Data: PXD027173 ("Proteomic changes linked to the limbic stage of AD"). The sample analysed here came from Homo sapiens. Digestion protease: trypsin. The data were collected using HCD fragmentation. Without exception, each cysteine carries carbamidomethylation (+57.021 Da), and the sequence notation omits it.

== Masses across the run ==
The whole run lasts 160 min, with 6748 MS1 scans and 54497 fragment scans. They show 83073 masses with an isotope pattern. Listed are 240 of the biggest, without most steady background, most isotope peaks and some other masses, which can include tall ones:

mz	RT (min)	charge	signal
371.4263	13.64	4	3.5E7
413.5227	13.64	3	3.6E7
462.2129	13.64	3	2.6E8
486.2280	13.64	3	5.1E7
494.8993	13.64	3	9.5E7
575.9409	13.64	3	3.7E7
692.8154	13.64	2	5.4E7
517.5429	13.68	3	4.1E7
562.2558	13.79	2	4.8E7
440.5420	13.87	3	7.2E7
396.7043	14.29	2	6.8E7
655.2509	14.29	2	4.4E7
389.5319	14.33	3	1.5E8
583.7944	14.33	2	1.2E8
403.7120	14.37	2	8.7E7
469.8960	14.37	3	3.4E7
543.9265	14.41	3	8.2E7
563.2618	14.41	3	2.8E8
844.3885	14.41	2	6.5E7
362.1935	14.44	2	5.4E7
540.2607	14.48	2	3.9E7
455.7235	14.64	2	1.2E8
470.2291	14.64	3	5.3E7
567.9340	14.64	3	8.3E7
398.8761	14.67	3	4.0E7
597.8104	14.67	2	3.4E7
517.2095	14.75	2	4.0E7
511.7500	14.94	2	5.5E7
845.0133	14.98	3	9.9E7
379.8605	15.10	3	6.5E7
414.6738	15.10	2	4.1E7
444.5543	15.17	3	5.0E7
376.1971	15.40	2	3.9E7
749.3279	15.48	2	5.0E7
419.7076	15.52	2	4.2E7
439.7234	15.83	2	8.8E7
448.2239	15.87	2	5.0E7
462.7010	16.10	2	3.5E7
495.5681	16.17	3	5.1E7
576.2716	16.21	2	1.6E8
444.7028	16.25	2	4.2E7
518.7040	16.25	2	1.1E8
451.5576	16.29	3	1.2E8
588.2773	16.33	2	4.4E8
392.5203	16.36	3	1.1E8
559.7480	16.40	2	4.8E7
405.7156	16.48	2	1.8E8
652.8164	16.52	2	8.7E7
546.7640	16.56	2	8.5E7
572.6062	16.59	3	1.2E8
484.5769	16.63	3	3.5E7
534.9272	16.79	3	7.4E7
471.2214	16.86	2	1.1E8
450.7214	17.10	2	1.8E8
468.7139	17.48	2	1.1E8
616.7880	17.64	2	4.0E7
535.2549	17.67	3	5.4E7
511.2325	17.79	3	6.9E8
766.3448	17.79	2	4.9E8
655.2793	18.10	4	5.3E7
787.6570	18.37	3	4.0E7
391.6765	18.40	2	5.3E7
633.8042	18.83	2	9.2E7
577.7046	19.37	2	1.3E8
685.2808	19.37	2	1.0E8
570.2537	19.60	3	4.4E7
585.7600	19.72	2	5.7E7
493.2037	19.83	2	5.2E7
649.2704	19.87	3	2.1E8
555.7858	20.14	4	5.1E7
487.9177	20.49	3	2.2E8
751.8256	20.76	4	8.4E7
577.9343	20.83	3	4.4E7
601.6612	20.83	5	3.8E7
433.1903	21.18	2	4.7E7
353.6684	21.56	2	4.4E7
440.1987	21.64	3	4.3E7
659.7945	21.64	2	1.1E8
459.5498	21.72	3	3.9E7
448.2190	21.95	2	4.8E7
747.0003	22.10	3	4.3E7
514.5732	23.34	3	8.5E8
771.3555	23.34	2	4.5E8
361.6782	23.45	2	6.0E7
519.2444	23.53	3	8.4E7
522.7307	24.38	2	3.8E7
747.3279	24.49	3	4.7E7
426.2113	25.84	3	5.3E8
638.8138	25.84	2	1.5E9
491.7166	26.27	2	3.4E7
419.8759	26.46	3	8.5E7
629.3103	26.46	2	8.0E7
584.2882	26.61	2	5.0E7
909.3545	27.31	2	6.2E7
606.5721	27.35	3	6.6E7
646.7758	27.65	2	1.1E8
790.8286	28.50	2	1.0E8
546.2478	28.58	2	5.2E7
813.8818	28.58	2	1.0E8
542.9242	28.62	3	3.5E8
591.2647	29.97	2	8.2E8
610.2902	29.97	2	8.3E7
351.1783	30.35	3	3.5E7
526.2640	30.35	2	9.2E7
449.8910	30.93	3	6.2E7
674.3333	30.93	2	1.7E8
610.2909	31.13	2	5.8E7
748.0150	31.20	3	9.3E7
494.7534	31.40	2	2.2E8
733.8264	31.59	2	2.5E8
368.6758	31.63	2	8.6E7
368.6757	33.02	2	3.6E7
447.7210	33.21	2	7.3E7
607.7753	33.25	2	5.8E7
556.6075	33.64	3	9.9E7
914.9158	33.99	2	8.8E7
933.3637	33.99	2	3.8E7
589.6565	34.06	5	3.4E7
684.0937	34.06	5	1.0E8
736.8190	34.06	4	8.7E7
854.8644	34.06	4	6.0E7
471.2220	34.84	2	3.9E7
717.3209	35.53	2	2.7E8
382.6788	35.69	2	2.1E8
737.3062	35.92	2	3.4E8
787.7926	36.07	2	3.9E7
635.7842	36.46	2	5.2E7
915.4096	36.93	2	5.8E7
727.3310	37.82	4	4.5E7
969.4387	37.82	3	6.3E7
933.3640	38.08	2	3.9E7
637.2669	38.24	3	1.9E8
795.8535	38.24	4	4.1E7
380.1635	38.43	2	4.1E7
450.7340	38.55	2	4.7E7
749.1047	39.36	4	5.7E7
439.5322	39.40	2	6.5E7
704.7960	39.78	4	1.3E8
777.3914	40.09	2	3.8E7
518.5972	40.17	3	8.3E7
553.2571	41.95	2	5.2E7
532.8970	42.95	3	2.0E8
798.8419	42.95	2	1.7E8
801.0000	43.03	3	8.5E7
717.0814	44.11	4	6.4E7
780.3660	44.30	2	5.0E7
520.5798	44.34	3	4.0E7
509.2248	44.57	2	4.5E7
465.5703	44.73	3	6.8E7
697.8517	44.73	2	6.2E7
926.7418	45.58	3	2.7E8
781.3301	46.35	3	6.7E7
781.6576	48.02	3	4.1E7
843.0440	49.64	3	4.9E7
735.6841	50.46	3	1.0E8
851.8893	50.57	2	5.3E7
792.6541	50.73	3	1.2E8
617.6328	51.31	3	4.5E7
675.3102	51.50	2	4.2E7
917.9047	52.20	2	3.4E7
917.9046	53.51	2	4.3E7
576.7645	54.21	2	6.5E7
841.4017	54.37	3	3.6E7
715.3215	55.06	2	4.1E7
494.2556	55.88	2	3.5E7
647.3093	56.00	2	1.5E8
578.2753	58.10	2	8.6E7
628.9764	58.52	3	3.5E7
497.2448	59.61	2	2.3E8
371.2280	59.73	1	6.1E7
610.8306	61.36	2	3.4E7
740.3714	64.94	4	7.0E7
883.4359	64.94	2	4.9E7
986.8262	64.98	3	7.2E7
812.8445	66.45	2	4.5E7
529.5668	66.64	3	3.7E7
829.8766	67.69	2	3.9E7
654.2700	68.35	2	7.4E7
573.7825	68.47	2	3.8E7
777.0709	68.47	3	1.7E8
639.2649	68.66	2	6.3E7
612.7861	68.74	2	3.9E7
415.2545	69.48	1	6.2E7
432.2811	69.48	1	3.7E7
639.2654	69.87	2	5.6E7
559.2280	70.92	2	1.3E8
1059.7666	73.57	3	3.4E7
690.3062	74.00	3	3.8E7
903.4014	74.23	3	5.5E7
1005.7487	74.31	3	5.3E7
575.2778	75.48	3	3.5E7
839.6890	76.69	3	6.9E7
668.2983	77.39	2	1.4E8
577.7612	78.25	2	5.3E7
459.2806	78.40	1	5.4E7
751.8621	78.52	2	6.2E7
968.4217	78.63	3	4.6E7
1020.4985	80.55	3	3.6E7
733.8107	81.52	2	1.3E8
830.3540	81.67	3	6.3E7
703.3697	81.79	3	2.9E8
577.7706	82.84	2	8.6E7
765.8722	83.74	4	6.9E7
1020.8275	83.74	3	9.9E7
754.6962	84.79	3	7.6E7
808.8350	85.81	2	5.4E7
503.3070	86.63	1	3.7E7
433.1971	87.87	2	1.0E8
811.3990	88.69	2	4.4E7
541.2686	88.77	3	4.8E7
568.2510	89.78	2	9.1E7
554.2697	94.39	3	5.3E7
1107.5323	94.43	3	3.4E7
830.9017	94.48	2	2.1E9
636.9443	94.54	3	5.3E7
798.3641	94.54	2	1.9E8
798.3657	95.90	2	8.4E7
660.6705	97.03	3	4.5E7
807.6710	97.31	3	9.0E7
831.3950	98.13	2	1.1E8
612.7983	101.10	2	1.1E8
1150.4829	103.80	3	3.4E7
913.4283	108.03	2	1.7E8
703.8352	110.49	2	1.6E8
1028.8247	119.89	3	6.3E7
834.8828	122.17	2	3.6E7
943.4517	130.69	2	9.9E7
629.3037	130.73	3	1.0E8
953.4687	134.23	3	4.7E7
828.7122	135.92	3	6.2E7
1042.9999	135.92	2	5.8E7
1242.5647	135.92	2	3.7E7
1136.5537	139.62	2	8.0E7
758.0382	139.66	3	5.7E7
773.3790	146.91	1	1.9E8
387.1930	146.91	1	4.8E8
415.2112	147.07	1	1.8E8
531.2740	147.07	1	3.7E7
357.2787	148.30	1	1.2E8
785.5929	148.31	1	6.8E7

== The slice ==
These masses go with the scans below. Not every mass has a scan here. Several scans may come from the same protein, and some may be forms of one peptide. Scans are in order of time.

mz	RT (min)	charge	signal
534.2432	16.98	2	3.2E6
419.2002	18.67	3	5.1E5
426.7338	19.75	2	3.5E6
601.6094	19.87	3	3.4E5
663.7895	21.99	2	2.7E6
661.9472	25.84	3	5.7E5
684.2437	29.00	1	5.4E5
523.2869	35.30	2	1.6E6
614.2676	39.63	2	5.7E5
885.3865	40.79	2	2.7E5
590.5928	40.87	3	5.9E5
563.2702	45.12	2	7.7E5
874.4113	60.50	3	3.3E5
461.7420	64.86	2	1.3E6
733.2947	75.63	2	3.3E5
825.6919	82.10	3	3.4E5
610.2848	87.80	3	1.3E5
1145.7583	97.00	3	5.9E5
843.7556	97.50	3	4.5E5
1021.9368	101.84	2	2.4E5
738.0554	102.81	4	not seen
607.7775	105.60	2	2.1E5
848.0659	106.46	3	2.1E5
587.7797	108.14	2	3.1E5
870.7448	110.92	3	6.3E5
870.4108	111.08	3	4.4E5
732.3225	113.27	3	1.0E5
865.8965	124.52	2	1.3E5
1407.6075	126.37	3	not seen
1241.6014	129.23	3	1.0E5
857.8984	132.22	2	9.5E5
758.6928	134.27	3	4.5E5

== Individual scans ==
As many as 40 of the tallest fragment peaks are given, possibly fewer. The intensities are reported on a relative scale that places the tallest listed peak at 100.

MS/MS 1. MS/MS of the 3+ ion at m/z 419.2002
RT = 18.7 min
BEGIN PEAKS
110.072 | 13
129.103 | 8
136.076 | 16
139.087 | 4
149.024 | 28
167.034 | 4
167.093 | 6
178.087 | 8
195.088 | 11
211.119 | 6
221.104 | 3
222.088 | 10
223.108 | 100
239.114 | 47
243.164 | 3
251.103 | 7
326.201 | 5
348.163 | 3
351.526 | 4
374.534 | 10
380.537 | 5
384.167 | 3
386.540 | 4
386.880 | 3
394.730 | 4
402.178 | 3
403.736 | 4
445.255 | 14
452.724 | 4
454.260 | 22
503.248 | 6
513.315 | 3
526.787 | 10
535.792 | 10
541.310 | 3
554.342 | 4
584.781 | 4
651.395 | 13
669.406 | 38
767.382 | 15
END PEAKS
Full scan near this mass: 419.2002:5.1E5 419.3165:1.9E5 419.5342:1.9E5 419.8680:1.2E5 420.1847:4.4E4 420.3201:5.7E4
Proposed peptide: SYTHPSS(ph)LRK
Probability correct: 85%
Other contenders: SYTHPS(ph)SLRK 15%
Peak identities for the first candidate: 767.382 y6, 452.724 y7++, 503.248 y8++, 584.781 y9++, 251.103 b2, 129.103 y1-H2O, 243.164 y4-H3PO4++, 669.406 y6-H3PO4, 403.736 y7-H3PO4++, 454.260 y8-H3PO4++, 535.792 y9-H3PO4++, 223.108 a2, 386.540 p-H3PO4+++, 211.119 TH-CO internal, 221.104 TH-H2O internal, 239.114 TH internal, 384.167 YTH-H2O internal, 402.178 YTH internal, 110.072 imm(H), 136.076 imm(Y)

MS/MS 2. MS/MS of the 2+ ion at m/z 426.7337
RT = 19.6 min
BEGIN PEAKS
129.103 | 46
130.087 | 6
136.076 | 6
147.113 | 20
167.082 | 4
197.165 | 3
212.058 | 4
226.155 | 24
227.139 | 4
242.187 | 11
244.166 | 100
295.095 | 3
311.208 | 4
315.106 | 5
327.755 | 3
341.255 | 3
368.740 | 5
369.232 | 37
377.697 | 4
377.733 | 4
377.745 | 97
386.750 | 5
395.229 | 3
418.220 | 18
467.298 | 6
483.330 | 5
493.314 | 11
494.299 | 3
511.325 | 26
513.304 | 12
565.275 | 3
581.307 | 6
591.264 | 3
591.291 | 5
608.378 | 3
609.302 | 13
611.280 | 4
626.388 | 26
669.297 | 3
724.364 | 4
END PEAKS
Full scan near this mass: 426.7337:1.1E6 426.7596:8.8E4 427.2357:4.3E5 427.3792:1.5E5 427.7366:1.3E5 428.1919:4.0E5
Proposed peptide: KLS(ph)TVPK
Probability correct: 90%
Other contenders: KLST(ph)VPK 5%
Peak identities for the first candidate: 147.113 y1, 244.166 y2, 611.280 y5, 724.364 y6, 242.187 b2, 609.302 b5, 129.103 y1-H2O, 130.087 y1-NH3, 226.155 y2-H2O, 227.139 y2-NH3, 513.304 y5-H3PO4, 626.388 y6-H3PO4, 311.208 b3-H3PO4, 511.325 b5-H3PO4, 591.291 b5-H2O, 608.378 b6-H3PO4, 581.307 a5, 377.745 p-H3PO4++, 418.220 p-NH3++

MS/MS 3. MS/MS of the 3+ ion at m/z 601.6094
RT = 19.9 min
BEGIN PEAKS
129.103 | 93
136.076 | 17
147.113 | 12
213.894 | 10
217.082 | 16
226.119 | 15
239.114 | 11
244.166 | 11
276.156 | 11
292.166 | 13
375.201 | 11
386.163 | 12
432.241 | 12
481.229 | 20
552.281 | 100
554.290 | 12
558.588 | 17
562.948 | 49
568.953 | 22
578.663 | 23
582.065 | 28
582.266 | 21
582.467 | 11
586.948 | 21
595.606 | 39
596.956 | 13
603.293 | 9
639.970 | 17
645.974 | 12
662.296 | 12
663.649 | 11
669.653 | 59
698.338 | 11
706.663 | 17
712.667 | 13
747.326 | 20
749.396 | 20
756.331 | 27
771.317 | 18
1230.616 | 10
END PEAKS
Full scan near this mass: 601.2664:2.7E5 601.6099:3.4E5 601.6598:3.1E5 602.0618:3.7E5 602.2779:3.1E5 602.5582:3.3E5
Proposed peptide: YKEIEHSS(ph)PPSHSPK
Probability correct: 70%
Other contenders: YKEIEHS(ph)SPPSHSPK 20%
Peak identities for the first candidate: 147.113 y1, 244.166 y2, 749.396 y7, 375.201 y7++, 756.331 y13++, 292.166 b2, 129.103 y1-H2O, 226.119 y4-NH3++, 747.326 y13-H2O++, 568.953 p-H3PO4+++, 595.606 p-H2O+++, 603.293 PPSHSP internal, 136.076 imm(Y)

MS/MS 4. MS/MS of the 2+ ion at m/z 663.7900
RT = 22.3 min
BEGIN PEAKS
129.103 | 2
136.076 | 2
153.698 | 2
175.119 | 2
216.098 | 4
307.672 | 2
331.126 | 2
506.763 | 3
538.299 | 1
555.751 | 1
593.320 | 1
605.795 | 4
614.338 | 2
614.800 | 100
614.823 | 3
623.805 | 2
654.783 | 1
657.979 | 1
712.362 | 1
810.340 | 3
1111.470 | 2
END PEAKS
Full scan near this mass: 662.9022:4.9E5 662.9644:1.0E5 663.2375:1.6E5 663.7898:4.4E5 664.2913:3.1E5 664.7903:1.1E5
Proposed peptide: SQDSVSSPS(ph)PQK
Probability correct: 35%
Other contenders: SQDSVSS(ph)PSPQK 10%
Peak identities for the first candidate: 810.340 y7, 1111.470 y10, 216.098 b2, 331.126 b3, 129.103 y1-H2O, 538.299 y5-H3PO4, 712.362 y7-H3PO4, 614.800 p-H3PO4++, 654.783 p-H2O++

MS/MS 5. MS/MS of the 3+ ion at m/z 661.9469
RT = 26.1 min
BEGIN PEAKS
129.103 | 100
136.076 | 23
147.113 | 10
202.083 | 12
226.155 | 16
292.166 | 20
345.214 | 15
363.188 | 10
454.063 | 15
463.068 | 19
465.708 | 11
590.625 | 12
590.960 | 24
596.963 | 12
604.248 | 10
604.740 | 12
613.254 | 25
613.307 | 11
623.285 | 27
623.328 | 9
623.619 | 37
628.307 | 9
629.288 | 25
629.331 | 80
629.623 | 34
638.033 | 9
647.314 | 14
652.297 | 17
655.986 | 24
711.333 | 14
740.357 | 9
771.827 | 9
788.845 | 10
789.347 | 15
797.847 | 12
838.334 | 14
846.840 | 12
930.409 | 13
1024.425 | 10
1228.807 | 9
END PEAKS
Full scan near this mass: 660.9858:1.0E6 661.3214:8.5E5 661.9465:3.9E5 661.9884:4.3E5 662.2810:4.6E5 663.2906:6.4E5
Proposed peptide: YKEIEHSS(ph)PPSHS(ph)PKT
Probability correct: 40%
Other contenders: YKEIEHS(ph)SPPSHS(ph)PKT 10%; YKEIEHSS(ph)PPS(ph)HSPKT 5%
Peak identities for the first candidate: 345.214 y3, 930.409 y8, 465.708 y8++, 846.840 y14++, 292.166 b2, 797.847 y14-H3PO4++, 629.288 p-H3PO4+++, 136.076 imm(Y), 629.623 p-H3PO4+++ iso1

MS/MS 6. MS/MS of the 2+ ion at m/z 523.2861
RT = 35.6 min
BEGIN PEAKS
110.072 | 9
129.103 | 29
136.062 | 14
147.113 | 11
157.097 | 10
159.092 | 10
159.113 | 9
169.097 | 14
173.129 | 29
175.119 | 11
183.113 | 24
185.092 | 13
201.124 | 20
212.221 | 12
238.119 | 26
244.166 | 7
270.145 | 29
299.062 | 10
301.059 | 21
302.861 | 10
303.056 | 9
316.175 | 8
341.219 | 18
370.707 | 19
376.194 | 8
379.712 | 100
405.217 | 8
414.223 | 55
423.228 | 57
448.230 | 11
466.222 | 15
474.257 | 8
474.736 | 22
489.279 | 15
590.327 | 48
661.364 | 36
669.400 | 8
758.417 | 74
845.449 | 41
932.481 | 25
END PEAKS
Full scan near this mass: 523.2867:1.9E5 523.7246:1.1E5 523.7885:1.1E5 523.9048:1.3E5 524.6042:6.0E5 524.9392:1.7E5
Proposed peptide: LSSPATLNSR
Probability correct: 99%
Peak identities: 175.119 y1, 376.194 y3, 489.279 y4, 590.327 y5, 661.364 y6, 758.417 y7, 379.712 y7++, 845.449 y8, 423.228 y8++, 932.481 y9, 201.124 b2, 370.707 y7-H2O++, 414.223 y8-H2O++, 183.113 b2-H2O, 270.145 b3-H2O, 173.129 a2, 157.097 SP-CO internal, 169.097 PA internal, 185.092 SP internal

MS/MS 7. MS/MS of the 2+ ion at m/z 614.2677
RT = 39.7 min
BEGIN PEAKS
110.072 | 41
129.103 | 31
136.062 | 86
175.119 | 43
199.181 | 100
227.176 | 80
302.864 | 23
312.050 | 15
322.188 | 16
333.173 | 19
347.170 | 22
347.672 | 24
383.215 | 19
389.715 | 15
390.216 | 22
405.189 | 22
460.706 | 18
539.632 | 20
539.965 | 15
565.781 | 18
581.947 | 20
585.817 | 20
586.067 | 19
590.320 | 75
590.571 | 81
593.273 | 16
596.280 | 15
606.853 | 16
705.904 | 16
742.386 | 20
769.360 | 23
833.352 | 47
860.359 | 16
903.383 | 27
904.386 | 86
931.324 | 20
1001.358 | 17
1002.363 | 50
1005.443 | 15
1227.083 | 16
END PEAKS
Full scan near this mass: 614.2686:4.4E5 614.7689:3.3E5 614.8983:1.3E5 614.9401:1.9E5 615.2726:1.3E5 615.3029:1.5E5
Proposed peptide: LLAGEDGTS(ph)ER
Probability correct: 30%
Other contenders: LLAGEDGT(ph)SER 30%
Peak identities for the first candidate: 175.119 y1, 1001.358 y9, 227.176 b2, 903.383 y9-H3PO4, 199.181 a2

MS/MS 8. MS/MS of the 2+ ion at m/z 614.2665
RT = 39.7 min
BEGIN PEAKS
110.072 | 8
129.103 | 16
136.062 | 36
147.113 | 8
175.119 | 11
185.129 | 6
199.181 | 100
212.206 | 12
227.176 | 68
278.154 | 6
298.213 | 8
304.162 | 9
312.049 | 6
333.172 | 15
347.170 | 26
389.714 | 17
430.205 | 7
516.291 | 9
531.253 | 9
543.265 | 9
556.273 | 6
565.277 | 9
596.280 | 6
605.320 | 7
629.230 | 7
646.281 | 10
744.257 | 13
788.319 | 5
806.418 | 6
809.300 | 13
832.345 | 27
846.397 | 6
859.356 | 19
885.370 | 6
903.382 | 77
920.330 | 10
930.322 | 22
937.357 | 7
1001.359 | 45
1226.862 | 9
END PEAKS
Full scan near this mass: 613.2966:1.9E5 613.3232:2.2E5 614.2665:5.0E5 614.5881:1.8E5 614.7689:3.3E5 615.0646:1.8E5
Proposed peptide: LLAGEDGTS(ph)ER
Probability correct: 75%
Other contenders: LLAGEDGT(ph)SER 20%
Peak identities for the first candidate: 175.119 y1, 304.162 y2, 629.230 y5, 744.257 y6, 930.322 y8, 1001.359 y9, 227.176 b2, 298.213 b3, 531.253 y5-H3PO4, 646.281 y6-H3PO4, 832.345 y8-H3PO4, 903.382 y9-H3PO4, 199.181 a2, 565.277 p-H3PO4++, 185.129 LA internal

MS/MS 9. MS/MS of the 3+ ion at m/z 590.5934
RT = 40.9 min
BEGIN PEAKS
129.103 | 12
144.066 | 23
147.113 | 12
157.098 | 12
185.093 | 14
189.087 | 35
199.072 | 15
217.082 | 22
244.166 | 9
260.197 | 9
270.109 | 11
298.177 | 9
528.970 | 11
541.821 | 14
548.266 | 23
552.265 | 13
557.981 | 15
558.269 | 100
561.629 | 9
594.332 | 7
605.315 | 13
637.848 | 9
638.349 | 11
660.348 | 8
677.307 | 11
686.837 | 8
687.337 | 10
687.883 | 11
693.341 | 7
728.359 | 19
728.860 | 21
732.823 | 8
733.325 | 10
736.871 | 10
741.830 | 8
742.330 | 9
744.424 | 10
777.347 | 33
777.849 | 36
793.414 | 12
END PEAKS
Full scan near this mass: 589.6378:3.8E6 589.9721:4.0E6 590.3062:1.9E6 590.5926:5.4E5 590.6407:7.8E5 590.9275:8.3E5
Proposed peptide: DTAENRDS(ph)PVSEEIK
Probability correct: 90%
Peak identities: 147.113 y1, 260.197 y2, 605.315 y5, 677.307 y11++, 741.830 y12++, 777.347 y13++, 217.082 b2, 129.103 y1-H2O, 732.823 y12-H2O++, 728.359 y13-H3PO4++, 199.072 b2-H2O, 270.109 b3-H2O, 189.087 a2, 728.860 y13-H3PO4++ iso1, 733.325 y12-H2O++ iso1, 742.330 y12++ iso1, 777.849 y13++ iso1

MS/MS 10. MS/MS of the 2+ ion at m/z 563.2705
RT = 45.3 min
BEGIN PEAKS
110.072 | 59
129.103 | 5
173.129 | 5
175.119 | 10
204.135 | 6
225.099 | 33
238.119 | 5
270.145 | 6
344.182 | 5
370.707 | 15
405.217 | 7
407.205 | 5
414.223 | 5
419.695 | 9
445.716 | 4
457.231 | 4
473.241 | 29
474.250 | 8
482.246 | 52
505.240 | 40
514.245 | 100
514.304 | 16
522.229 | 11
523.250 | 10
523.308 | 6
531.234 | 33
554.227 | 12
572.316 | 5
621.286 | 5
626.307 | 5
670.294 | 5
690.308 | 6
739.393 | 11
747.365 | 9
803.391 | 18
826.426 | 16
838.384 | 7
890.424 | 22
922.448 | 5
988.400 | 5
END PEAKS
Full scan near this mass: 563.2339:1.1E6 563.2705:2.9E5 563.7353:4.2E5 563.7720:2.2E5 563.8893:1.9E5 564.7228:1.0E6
Compared with scan 6, this peptide measures about 79.97 Da heavier. The peaks in common include that scan's y1. Shifted by that mass, divided by the ion's charge: scan 6's y5 to 670.294, y7 to 838.384, y7++ to 419.695.
Proposed peptide: LSSPATLNS(ph)R
Probability correct: 75%
Other contenders: LSSPAT(ph)LNSR 10%
Peak identities for the first candidate: 175.119 y1, 670.294 y5, 838.384 y7, 419.695 y7++, 572.316 y5-H3PO4, 370.707 y7-H3PO4++, 414.223 y8-H3PO4++, 270.145 b3-H2O, 173.129 a2

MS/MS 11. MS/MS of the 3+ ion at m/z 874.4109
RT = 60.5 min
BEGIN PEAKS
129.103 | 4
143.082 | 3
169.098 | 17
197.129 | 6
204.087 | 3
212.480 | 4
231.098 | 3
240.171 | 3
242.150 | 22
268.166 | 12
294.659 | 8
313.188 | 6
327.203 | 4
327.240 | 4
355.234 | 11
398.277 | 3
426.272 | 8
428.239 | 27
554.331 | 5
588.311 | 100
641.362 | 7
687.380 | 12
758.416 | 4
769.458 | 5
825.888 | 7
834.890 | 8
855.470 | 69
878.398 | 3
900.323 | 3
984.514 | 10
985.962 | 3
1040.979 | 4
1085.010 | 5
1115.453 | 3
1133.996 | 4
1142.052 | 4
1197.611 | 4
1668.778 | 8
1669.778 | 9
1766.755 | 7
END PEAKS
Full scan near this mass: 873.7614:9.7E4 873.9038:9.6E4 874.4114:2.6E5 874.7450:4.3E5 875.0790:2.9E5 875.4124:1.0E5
Proposed peptide: AAVLAQSKPSDEGSS(ph)EEPAVPSGTAR
Probability correct: 50%
Other contenders: AAVLAQSKPSDEGS(ph)SEEPAVPSGTAR 45%
Peak identities for the first candidate: 588.311 y6, 294.659 y6++, 687.380 y7, 758.416 y8, 855.470 y9, 428.239 y9++, 984.514 y10, 1133.996 y22++, 143.082 b2, 242.150 b3, 355.234 b4, 426.272 b5, 554.331 b6, 641.362 b7, 769.458 b8, 1197.611 b12, 1766.755 b17, 1085.010 y22-H3PO4++, 1668.778 b17-H3PO4, 834.890 b17-H3PO4++, 327.240 a4, 398.277 a5, 169.098 PA internal, 197.129 VP internal, 268.166 PAV internal, 313.188 LAQ internal, 1669.778 b17-H3PO4 iso1

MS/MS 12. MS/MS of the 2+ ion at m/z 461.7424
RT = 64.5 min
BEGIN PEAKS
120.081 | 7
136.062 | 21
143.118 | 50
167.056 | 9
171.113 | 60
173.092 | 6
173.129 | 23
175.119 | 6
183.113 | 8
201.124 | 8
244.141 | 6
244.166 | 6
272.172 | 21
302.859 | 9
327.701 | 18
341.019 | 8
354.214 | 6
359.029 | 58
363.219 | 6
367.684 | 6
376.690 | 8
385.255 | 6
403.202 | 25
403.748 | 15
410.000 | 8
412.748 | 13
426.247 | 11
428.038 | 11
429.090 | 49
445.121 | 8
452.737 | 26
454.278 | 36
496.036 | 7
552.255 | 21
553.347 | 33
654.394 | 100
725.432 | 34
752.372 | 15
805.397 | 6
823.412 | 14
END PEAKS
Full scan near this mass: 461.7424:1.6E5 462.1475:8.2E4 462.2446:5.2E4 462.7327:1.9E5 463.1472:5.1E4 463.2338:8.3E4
Proposed peptide: VATVS(ph)LPR
Probability correct: 99%
Peak identities: 175.119 y1, 272.172 y2, 385.255 y3, 552.255 y4, 752.372 y6, 376.690 y6++, 823.412 y7, 171.113 b2, 454.278 y4-H3PO4, 553.347 y5-H3PO4, 654.394 y6-H3PO4, 327.701 y6-H3PO4++, 367.684 y6-H2O++, 725.432 y7-H3PO4, 805.397 y7-H2O, 363.219 y7-H3PO4++, 403.202 y7-H2O++, 143.118 a2, 244.166 a3, 452.737 p-H2O++, 173.092 AT internal, 173.129 TV-CO internal, 183.113 TV-H2O internal, 201.124 TV internal

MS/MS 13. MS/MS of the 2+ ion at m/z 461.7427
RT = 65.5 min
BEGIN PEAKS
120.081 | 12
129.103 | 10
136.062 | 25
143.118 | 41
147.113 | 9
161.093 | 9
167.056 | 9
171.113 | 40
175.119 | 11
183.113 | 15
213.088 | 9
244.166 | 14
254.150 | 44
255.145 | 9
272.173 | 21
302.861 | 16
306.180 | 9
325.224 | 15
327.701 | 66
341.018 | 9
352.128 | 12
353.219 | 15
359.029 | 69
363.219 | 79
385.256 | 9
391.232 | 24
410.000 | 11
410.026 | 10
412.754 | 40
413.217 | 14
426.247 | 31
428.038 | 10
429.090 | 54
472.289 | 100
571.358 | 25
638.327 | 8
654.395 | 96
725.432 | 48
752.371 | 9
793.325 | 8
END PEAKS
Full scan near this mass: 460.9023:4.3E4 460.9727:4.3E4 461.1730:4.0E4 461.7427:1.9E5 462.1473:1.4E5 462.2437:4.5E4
The same precursor as scan 12. A modification may sit on another residue here, which would move the fragments between the two sites. The peaks in common include that scan's b2, y1, y2, y3 and y6.
Proposed peptide: VAT(ph)VSLPR
Probability correct: 99%
Peak identities: 175.119 y1, 272.173 y2, 385.256 y3, 472.289 y4, 571.358 y5, 752.371 y6, 171.113 b2, 352.128 b3, 255.145 y2-NH3, 654.395 y6-H3PO4, 327.701 y6-H3PO4++, 725.432 y7-H3PO4, 363.219 y7-H3PO4++, 254.150 b3-H3PO4, 353.219 b4-H3PO4, 143.118 a2, 412.754 p-H3PO4++

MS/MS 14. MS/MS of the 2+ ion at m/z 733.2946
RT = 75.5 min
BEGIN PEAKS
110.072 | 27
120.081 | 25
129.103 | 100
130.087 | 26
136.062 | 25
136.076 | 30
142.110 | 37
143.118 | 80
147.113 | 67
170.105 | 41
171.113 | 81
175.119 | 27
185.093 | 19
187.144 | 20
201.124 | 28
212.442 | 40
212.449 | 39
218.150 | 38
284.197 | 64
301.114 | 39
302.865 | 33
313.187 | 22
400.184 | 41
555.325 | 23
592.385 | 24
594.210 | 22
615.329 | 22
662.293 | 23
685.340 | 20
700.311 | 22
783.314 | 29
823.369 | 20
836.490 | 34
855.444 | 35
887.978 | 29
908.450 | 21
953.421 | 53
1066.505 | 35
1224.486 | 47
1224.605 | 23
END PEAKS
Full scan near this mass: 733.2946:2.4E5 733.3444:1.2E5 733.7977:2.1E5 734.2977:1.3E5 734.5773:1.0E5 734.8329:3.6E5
Proposed peptide: unknown

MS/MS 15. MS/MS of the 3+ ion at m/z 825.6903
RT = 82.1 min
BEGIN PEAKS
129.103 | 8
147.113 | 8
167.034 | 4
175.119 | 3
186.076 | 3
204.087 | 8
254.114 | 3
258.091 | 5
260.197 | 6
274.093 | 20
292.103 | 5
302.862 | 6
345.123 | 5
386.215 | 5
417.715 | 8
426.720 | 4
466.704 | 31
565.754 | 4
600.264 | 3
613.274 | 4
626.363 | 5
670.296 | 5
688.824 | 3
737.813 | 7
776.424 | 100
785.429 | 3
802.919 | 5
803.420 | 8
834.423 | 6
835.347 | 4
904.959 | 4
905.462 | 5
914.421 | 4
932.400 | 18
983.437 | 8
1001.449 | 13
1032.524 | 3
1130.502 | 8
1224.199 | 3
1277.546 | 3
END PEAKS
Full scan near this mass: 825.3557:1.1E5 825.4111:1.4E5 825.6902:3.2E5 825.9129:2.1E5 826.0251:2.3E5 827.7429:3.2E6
Proposed peptide: EHFQAGPFSPCSPTPPGQS(ph)PNR
Probability correct: 90%
Peak identities: 175.119 y1, 386.215 y3, 835.347 y7, 932.400 y8, 466.704 y8++, 1130.502 y10, 565.754 y10++, 737.813 y13++, 613.274 b5, 670.296 b6, 914.421 b8, 1001.449 b9, 834.423 y8-H3PO4, 417.715 y8-H3PO4++, 1032.524 y10-H3PO4, 600.264 y11-H2O++, 688.824 y13-H3PO4++, 983.437 b9-H2O, 345.123 SPC internal

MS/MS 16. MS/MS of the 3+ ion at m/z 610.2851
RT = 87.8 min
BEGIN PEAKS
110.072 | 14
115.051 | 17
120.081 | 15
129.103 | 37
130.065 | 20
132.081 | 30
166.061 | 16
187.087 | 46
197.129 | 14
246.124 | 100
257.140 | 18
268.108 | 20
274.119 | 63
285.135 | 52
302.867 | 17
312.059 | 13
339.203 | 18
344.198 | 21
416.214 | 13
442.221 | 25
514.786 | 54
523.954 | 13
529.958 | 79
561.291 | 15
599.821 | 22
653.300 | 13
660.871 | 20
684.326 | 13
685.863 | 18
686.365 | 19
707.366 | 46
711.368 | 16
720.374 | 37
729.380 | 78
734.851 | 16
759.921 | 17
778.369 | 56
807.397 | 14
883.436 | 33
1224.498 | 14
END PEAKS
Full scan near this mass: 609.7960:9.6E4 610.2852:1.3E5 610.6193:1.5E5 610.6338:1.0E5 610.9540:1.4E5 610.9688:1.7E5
Proposed peptide: SWSTATS(ph)PLGGERPFR
Probability correct: 75%
Other contenders: SWSTAT(ph)SPLGGERPFR 15%
Peak identities for the first candidate: 514.786 y9++, 684.326 y12++, 734.851 y13++, 778.369 y14++, 274.119 b2, 599.821 y11-H3PO4++, 685.863 y13-H3PO4++, 729.380 y14-H3PO4++, 246.124 a2, 120.081 imm(F), 686.365 y13-H3PO4++ iso1

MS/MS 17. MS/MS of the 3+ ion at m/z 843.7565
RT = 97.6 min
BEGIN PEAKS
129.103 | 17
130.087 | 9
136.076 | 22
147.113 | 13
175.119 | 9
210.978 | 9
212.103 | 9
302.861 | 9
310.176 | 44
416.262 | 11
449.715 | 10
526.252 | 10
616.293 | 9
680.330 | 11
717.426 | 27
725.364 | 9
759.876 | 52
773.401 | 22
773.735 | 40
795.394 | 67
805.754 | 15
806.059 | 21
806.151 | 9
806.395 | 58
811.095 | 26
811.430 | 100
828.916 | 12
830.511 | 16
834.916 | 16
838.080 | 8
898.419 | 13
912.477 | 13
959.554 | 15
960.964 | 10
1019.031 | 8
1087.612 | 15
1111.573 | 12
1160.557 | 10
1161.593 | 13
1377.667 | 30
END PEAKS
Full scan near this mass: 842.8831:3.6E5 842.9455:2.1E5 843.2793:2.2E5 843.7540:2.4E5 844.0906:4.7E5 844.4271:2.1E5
Proposed peptide: IPNANVSGSHQGS(ph)IQELSTIQIR
Probability correct: 50%
Other contenders: IPNANVS(ph)GSHQGSIQELSTIQIR 25%; IPNANVSGS(ph)HQGSIQELSTIQIR 15%
Peak identities for the first candidate: 175.119 y1, 416.262 y3, 717.426 y6, 830.511 y7, 959.554 y8, 1087.612 y9, 960.964 y17++, 806.059 y22+++, 616.293 b13-H3PO4++, 811.095 p-H3PO4+++, 838.080 p-NH3+++, 806.395 y22+++ iso1

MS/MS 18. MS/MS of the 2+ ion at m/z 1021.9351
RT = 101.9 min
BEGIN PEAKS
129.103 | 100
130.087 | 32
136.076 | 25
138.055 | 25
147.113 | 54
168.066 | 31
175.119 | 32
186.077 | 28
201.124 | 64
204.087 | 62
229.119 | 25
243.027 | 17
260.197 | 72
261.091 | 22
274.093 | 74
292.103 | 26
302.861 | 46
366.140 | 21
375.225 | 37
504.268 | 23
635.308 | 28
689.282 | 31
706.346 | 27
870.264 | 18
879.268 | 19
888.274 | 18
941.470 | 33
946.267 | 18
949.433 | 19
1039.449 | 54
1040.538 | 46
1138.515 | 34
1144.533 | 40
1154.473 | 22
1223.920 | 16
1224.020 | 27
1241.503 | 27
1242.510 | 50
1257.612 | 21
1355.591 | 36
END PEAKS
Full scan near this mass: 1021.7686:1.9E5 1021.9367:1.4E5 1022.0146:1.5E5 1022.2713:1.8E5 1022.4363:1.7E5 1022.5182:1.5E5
Proposed peptide: MEEDALLSDPVETS(ph)AEAR
Probability correct: 50%
Other contenders: MEEDALLSDPVET(ph)SAEAR 35%
Peak identities for the first candidate: 175.119 y1, 1039.449 y9, 1154.473 y10, 1241.503 y11, 261.091 b2, 689.282 b6, 941.470 y9-H3PO4

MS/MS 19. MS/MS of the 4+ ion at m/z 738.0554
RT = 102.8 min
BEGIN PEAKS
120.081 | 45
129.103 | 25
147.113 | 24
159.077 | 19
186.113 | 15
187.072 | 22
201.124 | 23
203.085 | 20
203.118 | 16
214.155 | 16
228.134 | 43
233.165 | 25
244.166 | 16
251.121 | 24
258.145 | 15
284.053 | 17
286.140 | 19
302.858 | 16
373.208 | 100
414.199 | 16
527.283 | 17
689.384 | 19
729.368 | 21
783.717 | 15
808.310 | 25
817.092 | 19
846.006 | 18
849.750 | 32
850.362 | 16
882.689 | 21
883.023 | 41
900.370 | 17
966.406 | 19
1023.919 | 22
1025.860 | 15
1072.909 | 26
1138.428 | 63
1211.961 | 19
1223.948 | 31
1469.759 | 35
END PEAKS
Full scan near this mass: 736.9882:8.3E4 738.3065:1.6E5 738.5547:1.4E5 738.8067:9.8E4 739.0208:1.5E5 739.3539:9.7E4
Proposed peptide: ADVQLFMDDDSYSHHS(ph)GLEYADPEK
Probability correct: 40%
Other contenders: ADVQLFMDDDSYS(ph)HHSGLEYADPEK 25%; ADVQLFMDDDS(ph)YSHHSGLEYADPEK 20%
Peak identities for the first candidate: 147.113 y1, 373.208 y3, 900.370 y15++, 1072.909 y18++, 1138.428 y19++, 1211.961 y20++, 808.310 y20+++, 846.006 y21+++, 187.072 b2, 286.140 b3, 414.199 b4, 527.283 b5, 129.103 y1-H2O, 966.406 y17-H3PO4++, 1023.919 y18-H3PO4++, 159.077 a2, 258.145 a3, 228.134 VQ internal, 120.081 imm(F)

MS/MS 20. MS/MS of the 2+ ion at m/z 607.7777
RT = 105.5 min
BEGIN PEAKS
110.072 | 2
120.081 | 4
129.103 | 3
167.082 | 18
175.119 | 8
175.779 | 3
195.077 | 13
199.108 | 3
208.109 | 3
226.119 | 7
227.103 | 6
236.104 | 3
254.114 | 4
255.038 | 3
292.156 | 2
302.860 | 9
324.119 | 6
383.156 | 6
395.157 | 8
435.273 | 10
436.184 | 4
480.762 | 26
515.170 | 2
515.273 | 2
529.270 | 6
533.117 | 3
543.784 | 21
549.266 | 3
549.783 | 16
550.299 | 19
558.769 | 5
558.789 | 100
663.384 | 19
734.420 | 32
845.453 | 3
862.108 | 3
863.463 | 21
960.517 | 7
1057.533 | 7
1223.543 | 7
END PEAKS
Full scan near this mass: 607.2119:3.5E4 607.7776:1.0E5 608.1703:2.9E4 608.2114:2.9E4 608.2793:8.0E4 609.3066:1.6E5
Proposed peptide: SS(ph)PEALDFIR
Probability correct: 95%
Peak identities: 175.119 y1, 435.273 y3, 550.299 y4, 663.384 y5, 734.420 y6, 863.463 y7, 960.517 y8, 480.762 y8++, 255.038 b2, 845.453 y7-H2O, 515.273 y9-H3PO4++, 254.114 b3-H3PO4, 383.156 b4-H3PO4, 558.789 p-H3PO4++, 199.108 PE-CO internal, 227.103 PE internal, 120.081 imm(F)

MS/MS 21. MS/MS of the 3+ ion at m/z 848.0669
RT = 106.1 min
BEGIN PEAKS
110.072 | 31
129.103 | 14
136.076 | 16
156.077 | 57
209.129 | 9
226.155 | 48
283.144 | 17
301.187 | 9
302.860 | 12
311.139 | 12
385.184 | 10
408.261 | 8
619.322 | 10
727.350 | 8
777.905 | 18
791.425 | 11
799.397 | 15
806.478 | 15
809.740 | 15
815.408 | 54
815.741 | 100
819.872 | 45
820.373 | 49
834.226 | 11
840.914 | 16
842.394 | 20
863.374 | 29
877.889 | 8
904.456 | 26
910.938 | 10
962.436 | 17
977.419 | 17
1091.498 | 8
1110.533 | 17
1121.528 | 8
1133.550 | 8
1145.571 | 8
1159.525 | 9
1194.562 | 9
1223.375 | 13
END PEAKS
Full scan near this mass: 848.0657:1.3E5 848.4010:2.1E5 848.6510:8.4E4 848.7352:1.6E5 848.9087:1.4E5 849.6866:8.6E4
Proposed peptide: KPS(ph)LIGLDPEQGHLNPMSYTQH
Probability correct: 90%
Peak identities: 156.077 y1, 385.184 y3, 863.374 y7, 977.419 y8, 819.872 y14++, 962.436 y17++, 226.155 b2, 619.322 b5, 904.456 b8, 209.129 b2-NH3, 408.261 b4-H3PO4, 806.478 b8-H3PO4, 791.425 b15-H3PO4++, 1121.528 b20-NH3++, 815.408 p-H3PO4+++, 842.394 p-NH3+++, 110.072 imm(H), 136.076 imm(Y), 815.741 p-H3PO4+++ iso1, 820.373 y14++ iso1

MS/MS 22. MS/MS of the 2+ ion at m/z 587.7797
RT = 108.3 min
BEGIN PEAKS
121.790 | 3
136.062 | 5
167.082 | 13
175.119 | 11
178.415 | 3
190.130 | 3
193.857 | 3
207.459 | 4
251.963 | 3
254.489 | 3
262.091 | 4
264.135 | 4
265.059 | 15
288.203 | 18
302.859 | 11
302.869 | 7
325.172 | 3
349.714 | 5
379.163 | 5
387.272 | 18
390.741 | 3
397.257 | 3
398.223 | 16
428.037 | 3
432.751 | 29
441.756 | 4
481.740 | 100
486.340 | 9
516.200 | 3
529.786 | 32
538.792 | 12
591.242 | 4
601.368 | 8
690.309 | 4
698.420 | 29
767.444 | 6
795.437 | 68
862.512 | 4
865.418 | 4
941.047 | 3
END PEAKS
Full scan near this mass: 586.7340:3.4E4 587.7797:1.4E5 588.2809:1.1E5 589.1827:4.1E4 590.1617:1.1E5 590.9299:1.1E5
Proposed peptide: (pyro)-QTPS(ph)PDVVLR
Probability correct: 99%
Peak identities: 175.119 y1, 288.203 y2, 387.272 y3, 486.340 y4, 601.368 y5, 698.420 y6, 349.714 y6++, 865.418 y7, 481.740 y8++, 767.444 y7-H3PO4, 432.751 y8-H3PO4++, 379.163 b4-H3PO4, 591.242 b6-H3PO4, 690.309 b7-H3PO4, 538.792 p-H3PO4++, 265.059 PS(ph) internal

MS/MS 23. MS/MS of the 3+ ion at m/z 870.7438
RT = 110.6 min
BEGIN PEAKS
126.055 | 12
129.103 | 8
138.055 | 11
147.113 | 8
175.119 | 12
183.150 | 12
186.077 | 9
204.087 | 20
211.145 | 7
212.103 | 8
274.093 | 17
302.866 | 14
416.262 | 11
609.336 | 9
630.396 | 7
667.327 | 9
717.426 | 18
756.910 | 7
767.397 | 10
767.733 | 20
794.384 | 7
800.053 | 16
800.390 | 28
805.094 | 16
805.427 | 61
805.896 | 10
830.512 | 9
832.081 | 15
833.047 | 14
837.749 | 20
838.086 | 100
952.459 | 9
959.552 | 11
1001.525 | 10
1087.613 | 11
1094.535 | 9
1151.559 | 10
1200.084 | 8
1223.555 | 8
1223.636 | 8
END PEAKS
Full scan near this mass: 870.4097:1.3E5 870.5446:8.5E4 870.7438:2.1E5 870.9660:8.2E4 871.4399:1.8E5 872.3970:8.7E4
Proposed peptide: IPNANVS(ph)GSHQGS(ph)IQELSTIQIR selected as M+1
Probability correct: 40%
Other contenders: IPNANVSGS(ph)HQGS(ph)IQELSTIQIR selected as M+1 35%; IPNANVS(ph)GS(ph)HQGSIQELSTIQIR selected as M+1 10%
Peak identities for the first candidate: 175.119 y1, 416.262 y3, 630.396 y5, 717.426 y6, 830.512 y7, 959.552 y8, 1087.613 y9, 211.145 b2, 609.336 b6, 183.150 a2, 837.749 p-H3PO4+++, 838.086 p-H3PO4+++ iso1

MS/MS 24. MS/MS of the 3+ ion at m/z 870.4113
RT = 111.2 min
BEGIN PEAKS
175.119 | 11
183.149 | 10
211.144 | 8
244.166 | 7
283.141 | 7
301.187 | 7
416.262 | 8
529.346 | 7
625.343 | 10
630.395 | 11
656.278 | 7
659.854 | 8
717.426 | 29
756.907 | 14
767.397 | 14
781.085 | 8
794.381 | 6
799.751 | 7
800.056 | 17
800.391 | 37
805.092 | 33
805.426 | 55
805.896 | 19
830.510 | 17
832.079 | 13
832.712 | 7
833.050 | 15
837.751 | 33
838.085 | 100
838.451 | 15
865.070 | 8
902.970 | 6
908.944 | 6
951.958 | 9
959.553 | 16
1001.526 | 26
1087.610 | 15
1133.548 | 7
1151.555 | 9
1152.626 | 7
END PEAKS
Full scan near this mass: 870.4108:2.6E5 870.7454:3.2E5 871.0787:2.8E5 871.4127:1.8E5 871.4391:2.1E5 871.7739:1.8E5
Proposed peptide: IPNANVS(ph)GSHQGS(ph)IQELSTIQIR
Probability correct: 50%
Other contenders: IPNANVSGS(ph)HQGS(ph)IQELSTIQIR 30%; IPNANVS(ph)GS(ph)HQGSIQELSTIQIR 20%
Peak identities for the first candidate: 175.119 y1, 416.262 y3, 529.346 y4, 630.395 y5, 717.426 y6, 830.510 y7, 959.553 y8, 1087.610 y9, 832.712 y22+++, 211.144 b2, 951.958 y17-H3PO4++, 656.278 b13-H3PO4++, 183.149 a2, 837.751 p-H3PO4+++, 283.141 PNA internal, 833.050 y22+++ iso1

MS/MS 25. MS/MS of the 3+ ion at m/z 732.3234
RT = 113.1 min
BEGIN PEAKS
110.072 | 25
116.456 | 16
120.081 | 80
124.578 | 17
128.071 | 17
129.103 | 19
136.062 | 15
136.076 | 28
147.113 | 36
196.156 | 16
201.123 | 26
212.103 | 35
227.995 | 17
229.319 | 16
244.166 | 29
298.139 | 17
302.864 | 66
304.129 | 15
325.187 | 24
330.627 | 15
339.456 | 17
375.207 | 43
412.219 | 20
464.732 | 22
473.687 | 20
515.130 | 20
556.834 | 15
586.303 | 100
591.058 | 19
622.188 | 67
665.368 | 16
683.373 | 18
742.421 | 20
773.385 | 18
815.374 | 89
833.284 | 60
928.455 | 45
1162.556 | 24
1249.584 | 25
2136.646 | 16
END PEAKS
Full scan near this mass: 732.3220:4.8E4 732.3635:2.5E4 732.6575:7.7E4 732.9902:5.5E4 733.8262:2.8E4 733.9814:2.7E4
Proposed peptide: S(ph)HSTEPNLSSFLNDPNPMK
Probability correct: 70%
Other contenders: SHS(ph)TEPNLSSFLNDPNPMK 20%; SHST(ph)EPNLSSFLNDPNPMK 10%
Peak identities for the first candidate: 147.113 y1, 375.207 y3, 586.303 y5, 815.374 y7, 928.455 y8, 464.732 y8++, 1162.556 y10, 1249.584 y11, 622.188 b5, 833.284 b7, 473.687 b8++, 129.103 y1-H2O, 201.123 LS internal, 212.103 PN internal, 325.187 PNL internal, 412.219 PNLS internal, 110.072 imm(H), 120.081 imm(F)

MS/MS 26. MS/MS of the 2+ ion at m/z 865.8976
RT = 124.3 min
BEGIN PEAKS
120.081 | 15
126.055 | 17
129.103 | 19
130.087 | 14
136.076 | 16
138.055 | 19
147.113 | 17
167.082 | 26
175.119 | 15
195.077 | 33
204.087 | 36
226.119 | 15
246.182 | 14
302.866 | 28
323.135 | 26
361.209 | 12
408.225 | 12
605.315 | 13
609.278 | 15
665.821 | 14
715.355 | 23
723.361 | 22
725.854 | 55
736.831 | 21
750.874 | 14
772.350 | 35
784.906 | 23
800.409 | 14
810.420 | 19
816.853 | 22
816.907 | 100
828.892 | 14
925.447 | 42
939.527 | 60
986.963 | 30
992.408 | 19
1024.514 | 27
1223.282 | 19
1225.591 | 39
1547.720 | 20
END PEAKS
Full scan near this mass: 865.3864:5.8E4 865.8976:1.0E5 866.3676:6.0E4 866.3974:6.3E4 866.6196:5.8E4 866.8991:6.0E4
Proposed peptide: IS(ph)PQSNVDFDLM(ox)LR
Probability correct: 90%
Peak identities: 175.119 y1, 810.420 y6, 925.447 y7, 1024.514 y8, 1225.591 y10, 725.854 y12++, 408.225 b4-H3PO4, 816.907 p-H3PO4++, 120.081 imm(F)

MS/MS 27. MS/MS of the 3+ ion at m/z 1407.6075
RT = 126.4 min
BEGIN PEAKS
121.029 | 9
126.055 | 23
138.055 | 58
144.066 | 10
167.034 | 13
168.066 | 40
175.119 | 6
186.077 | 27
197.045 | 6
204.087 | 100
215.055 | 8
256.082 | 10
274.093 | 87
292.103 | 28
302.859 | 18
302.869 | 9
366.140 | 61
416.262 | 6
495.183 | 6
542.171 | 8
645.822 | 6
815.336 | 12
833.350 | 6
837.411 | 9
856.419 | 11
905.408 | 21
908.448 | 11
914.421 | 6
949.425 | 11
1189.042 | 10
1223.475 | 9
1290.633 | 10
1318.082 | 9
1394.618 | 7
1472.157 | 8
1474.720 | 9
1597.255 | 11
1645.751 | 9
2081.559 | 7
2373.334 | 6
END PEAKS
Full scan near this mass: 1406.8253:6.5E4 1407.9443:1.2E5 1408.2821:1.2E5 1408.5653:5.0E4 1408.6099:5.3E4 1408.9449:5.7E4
Proposed peptide: no reliable match

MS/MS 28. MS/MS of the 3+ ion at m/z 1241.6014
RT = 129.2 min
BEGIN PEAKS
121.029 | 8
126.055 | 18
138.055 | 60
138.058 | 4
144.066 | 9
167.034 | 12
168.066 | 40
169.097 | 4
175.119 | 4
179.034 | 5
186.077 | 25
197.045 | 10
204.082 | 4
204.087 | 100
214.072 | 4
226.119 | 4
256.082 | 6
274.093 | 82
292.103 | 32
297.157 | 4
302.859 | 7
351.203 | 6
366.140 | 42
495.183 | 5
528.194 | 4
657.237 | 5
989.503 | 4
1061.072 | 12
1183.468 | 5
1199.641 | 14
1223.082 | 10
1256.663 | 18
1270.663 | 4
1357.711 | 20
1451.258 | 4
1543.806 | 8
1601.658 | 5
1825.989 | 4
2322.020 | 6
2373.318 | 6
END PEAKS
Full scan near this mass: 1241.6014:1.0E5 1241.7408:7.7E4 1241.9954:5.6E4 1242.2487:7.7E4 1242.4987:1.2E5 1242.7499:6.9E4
Proposed peptide: TSAGSY(ph)SSPPPAPYSAPQAPALSVTGPITANSEQIAR selected as M+1
Probability correct: 30%
Other contenders: TSAGSYSS(ph)PPPAPYSAPQAPALSVTGPITANSEQIAR selected as M+1 25%; TSAGS(ph)YSSPPPAPYSAPQAPALSVTGPITANSEQIAR selected as M+1 10%; TS(ph)AGSYSSPPPAPYSAPQAPALSVTGPITANSEQIAR selected as M+1 10%
Peak identities for the first candidate: 175.119 y1, 989.503 y9, 1199.641 y11, 1256.663 y12, 1357.711 y13, 1543.806 y15, 1061.072 y21++, 1451.258 y29++, 1183.468 b12, 1601.658 b16

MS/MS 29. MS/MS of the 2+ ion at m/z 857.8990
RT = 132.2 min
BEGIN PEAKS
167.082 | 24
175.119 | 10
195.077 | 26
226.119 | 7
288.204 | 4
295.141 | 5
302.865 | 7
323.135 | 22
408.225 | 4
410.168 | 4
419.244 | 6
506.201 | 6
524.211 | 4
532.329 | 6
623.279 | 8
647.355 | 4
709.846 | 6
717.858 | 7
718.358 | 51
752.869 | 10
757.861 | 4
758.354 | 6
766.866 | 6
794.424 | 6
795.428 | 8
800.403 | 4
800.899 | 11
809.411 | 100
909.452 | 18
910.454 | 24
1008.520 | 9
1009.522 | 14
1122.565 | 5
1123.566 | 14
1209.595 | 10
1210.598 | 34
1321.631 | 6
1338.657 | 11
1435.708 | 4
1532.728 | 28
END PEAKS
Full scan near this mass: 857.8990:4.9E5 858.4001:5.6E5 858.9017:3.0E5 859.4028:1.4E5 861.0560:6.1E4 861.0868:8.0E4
Compared with scan 26, this peptide measures about 16.00 Da lighter. Recurring here: that scan's y1. Shifted by that mass, divided by the ion's charge: scan 26's y6 to 794.424, y7 to 909.452, y8 to 1008.520, y10 to 1209.595, y12++ to 717.858.
Proposed peptide: IS(ph)PQSNVDFDLMLR
Probability correct: 99%
Peak identities: 175.119 y1, 288.204 y2, 419.244 y3, 532.329 y4, 647.355 y5, 794.424 y6, 909.452 y7, 1008.520 y8, 1122.565 y9, 1209.595 y10, 717.858 y12++, 506.201 b4, 408.225 b4-H3PO4

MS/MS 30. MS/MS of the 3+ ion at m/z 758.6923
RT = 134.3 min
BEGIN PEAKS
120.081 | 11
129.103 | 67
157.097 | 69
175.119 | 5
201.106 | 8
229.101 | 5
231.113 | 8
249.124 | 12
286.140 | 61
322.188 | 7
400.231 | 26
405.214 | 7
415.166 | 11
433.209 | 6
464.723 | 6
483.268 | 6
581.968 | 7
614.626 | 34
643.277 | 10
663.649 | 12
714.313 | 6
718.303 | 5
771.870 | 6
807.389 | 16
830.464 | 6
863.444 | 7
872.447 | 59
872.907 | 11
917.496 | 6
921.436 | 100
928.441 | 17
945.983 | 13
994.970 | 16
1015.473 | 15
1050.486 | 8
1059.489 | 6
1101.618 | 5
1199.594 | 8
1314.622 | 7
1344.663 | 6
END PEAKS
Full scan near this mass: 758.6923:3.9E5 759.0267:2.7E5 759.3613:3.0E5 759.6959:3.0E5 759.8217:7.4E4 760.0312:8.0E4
Proposed peptide: GVEFPMADLDALSPIHT(ph)PQR
Probability correct: 99%
Peak identities: 175.119 y1, 400.231 y3, 718.303 y5, 928.441 y7, 464.723 y7++, 1015.473 y8, 1199.594 y10, 1314.622 y11, 771.870 y13++, 807.389 y14++, 872.907 y15++, 921.436 y16++, 994.970 y17++, 663.649 y17+++, 1059.489 y18++, 157.097 b2, 286.140 b3, 433.209 b4, 1050.486 b19++, 483.268 y4-H3PO4, 830.464 y7-H3PO4, 917.496 y8-H3PO4, 1101.618 y10-H3PO4, 872.447 y16-H3PO4++, 945.983 y17-H3PO4++, 129.103 a2, 405.214 a4, 201.106 PM-CO internal, 229.101 PM internal, 415.166 PMAD internal, 643.277 PMADLD internal, 120.081 imm(F)

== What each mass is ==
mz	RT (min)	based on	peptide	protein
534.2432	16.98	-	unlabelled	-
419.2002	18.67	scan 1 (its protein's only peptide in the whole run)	SYTHPSS(ph)LRK (site uncertain)	ZIC5 (or a close relative) (rests on one peptide)
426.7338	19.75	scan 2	KLS(ph)TVPK (site uncertain)	PREX1
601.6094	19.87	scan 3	YKEIEHSS(ph)PPSHSPK (site uncertain)	GPR155
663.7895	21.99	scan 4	SQDSVSSPS(ph)PQK (only a guess)	USP31, if the peptide is right
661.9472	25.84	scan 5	YKEIEHSS(ph)PPSHS(ph)PKT (only a guess)	GPR155, if the peptide is right
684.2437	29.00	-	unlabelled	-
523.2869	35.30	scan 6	LSSPATLNSR	Trypsin (P00761) of Sus scrofa, a contaminant
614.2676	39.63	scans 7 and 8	LLAGEDGTS(ph)ER (site uncertain)	LIMCH1
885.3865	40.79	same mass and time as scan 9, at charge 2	DTAENRDS(ph)PVSEEIK	GPR155
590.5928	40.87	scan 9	DTAENRDS(ph)PVSEEIK	GPR155
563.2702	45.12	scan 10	LSSPATLNS(ph)R (site uncertain)	Trypsin (P00761) of Sus scrofa, a contaminant
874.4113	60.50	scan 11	AAVLAQSKPSDEGSS(ph)EEPAVPSGTAR (site uncertain)	ARHGAP36
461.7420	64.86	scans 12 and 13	VATVS(ph)LPR	Trypsin (P00761) of Sus scrofa, a contaminant
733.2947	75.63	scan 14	unlabelled	-
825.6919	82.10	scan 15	EHFQAGPFSPCSPTPPGQS(ph)PNR	LIMCH1
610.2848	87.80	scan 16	SWSTATS(ph)PLGGERPFR (site uncertain)	LIMCH1
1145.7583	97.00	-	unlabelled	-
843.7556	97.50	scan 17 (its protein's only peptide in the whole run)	IPNANVSGSHQGS(ph)IQELSTIQIR (site uncertain)	KCND2 (rests on one peptide)
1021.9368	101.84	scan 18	MEEDALLSDPVETS(ph)AEAR (site uncertain)	ARHGAP36
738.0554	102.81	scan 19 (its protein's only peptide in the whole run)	ADVQLFMDDDSYSHHS(ph)GLEYADPEK (site uncertain)	CAV2 (rests on one peptide)
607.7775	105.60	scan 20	SS(ph)PEALDFIR	ARHGAP36
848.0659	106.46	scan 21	KPS(ph)LIGLDPEQGHLNPMSYTQH	PREX1
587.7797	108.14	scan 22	(pyro)-QTPS(ph)PDVVLR	LIMCH1
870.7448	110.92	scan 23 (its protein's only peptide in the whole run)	IPNANVS(ph)GSHQGS(ph)IQELSTIQIR selected as M+1 (site uncertain)	KCND2 (rests on one peptide)
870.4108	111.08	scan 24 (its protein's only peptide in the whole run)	IPNANVS(ph)GSHQGS(ph)IQELSTIQIR (site uncertain)	KCND2 (rests on one peptide)
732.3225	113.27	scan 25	S(ph)HSTEPNLSSFLNDPNPMK (site uncertain)	LIMCH1
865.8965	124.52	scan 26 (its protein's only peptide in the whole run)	IS(ph)PQSNVDFDLM(ox)LR	METTL26 (rests on one peptide)
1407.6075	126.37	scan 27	unlabelled	-
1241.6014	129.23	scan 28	TSAGSY(ph)SSPPPAPYSAPQAPALSVTGPITANSEQIAR selected as M+1 (only a guess)	TOM1L2, if the peptide is right
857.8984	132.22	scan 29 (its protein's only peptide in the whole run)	IS(ph)PQSNVDFDLMLR	METTL26 (rests on one peptide)
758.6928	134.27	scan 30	GVEFPMADLDALSPIHT(ph)PQR	TOM1L2

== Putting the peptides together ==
- Scans 2 and 21: 2 peptides of Phosphatidylinositol 3,4,5-trisphosphate-dependent Rac exchanger 1 protein (PREX1, Q8TCU6). These scans cover residues 434-440 and 999-1020 of its 1659 residues.
- Scans 3 and 9: 2 peptides of Lysosomal cholesterol signaling protein (GPR155, Q7Z3F1). These scans cover residues 734-748 and 855-869 of its 870 residues. Scan 5 may belong here too.
- Scans 6, 10, 12 and 13: 2 peptides of Trypsin (P00761, Sus scrofa), a common contaminant. These scans cover residues 98-115 of its 231 residues.
- Scans 8, 15, 16, 22 and 25: 5 peptides of LIM and calponin homology domains-containing protein 1 (LIMCH1, Q9UPQ0). These scans cover residues 214-223, 297-312, 395-405, 469-487 and 984-1005 of its 1083 residues. Scan 7 may belong here too.
- Scans 11, 18 and 20: 3 peptides of Rho GTPase-activating protein 36 (ARHGAP36, Q6ZRI8). These scans cover residues 443-452 and 466-509 of its 547 residues.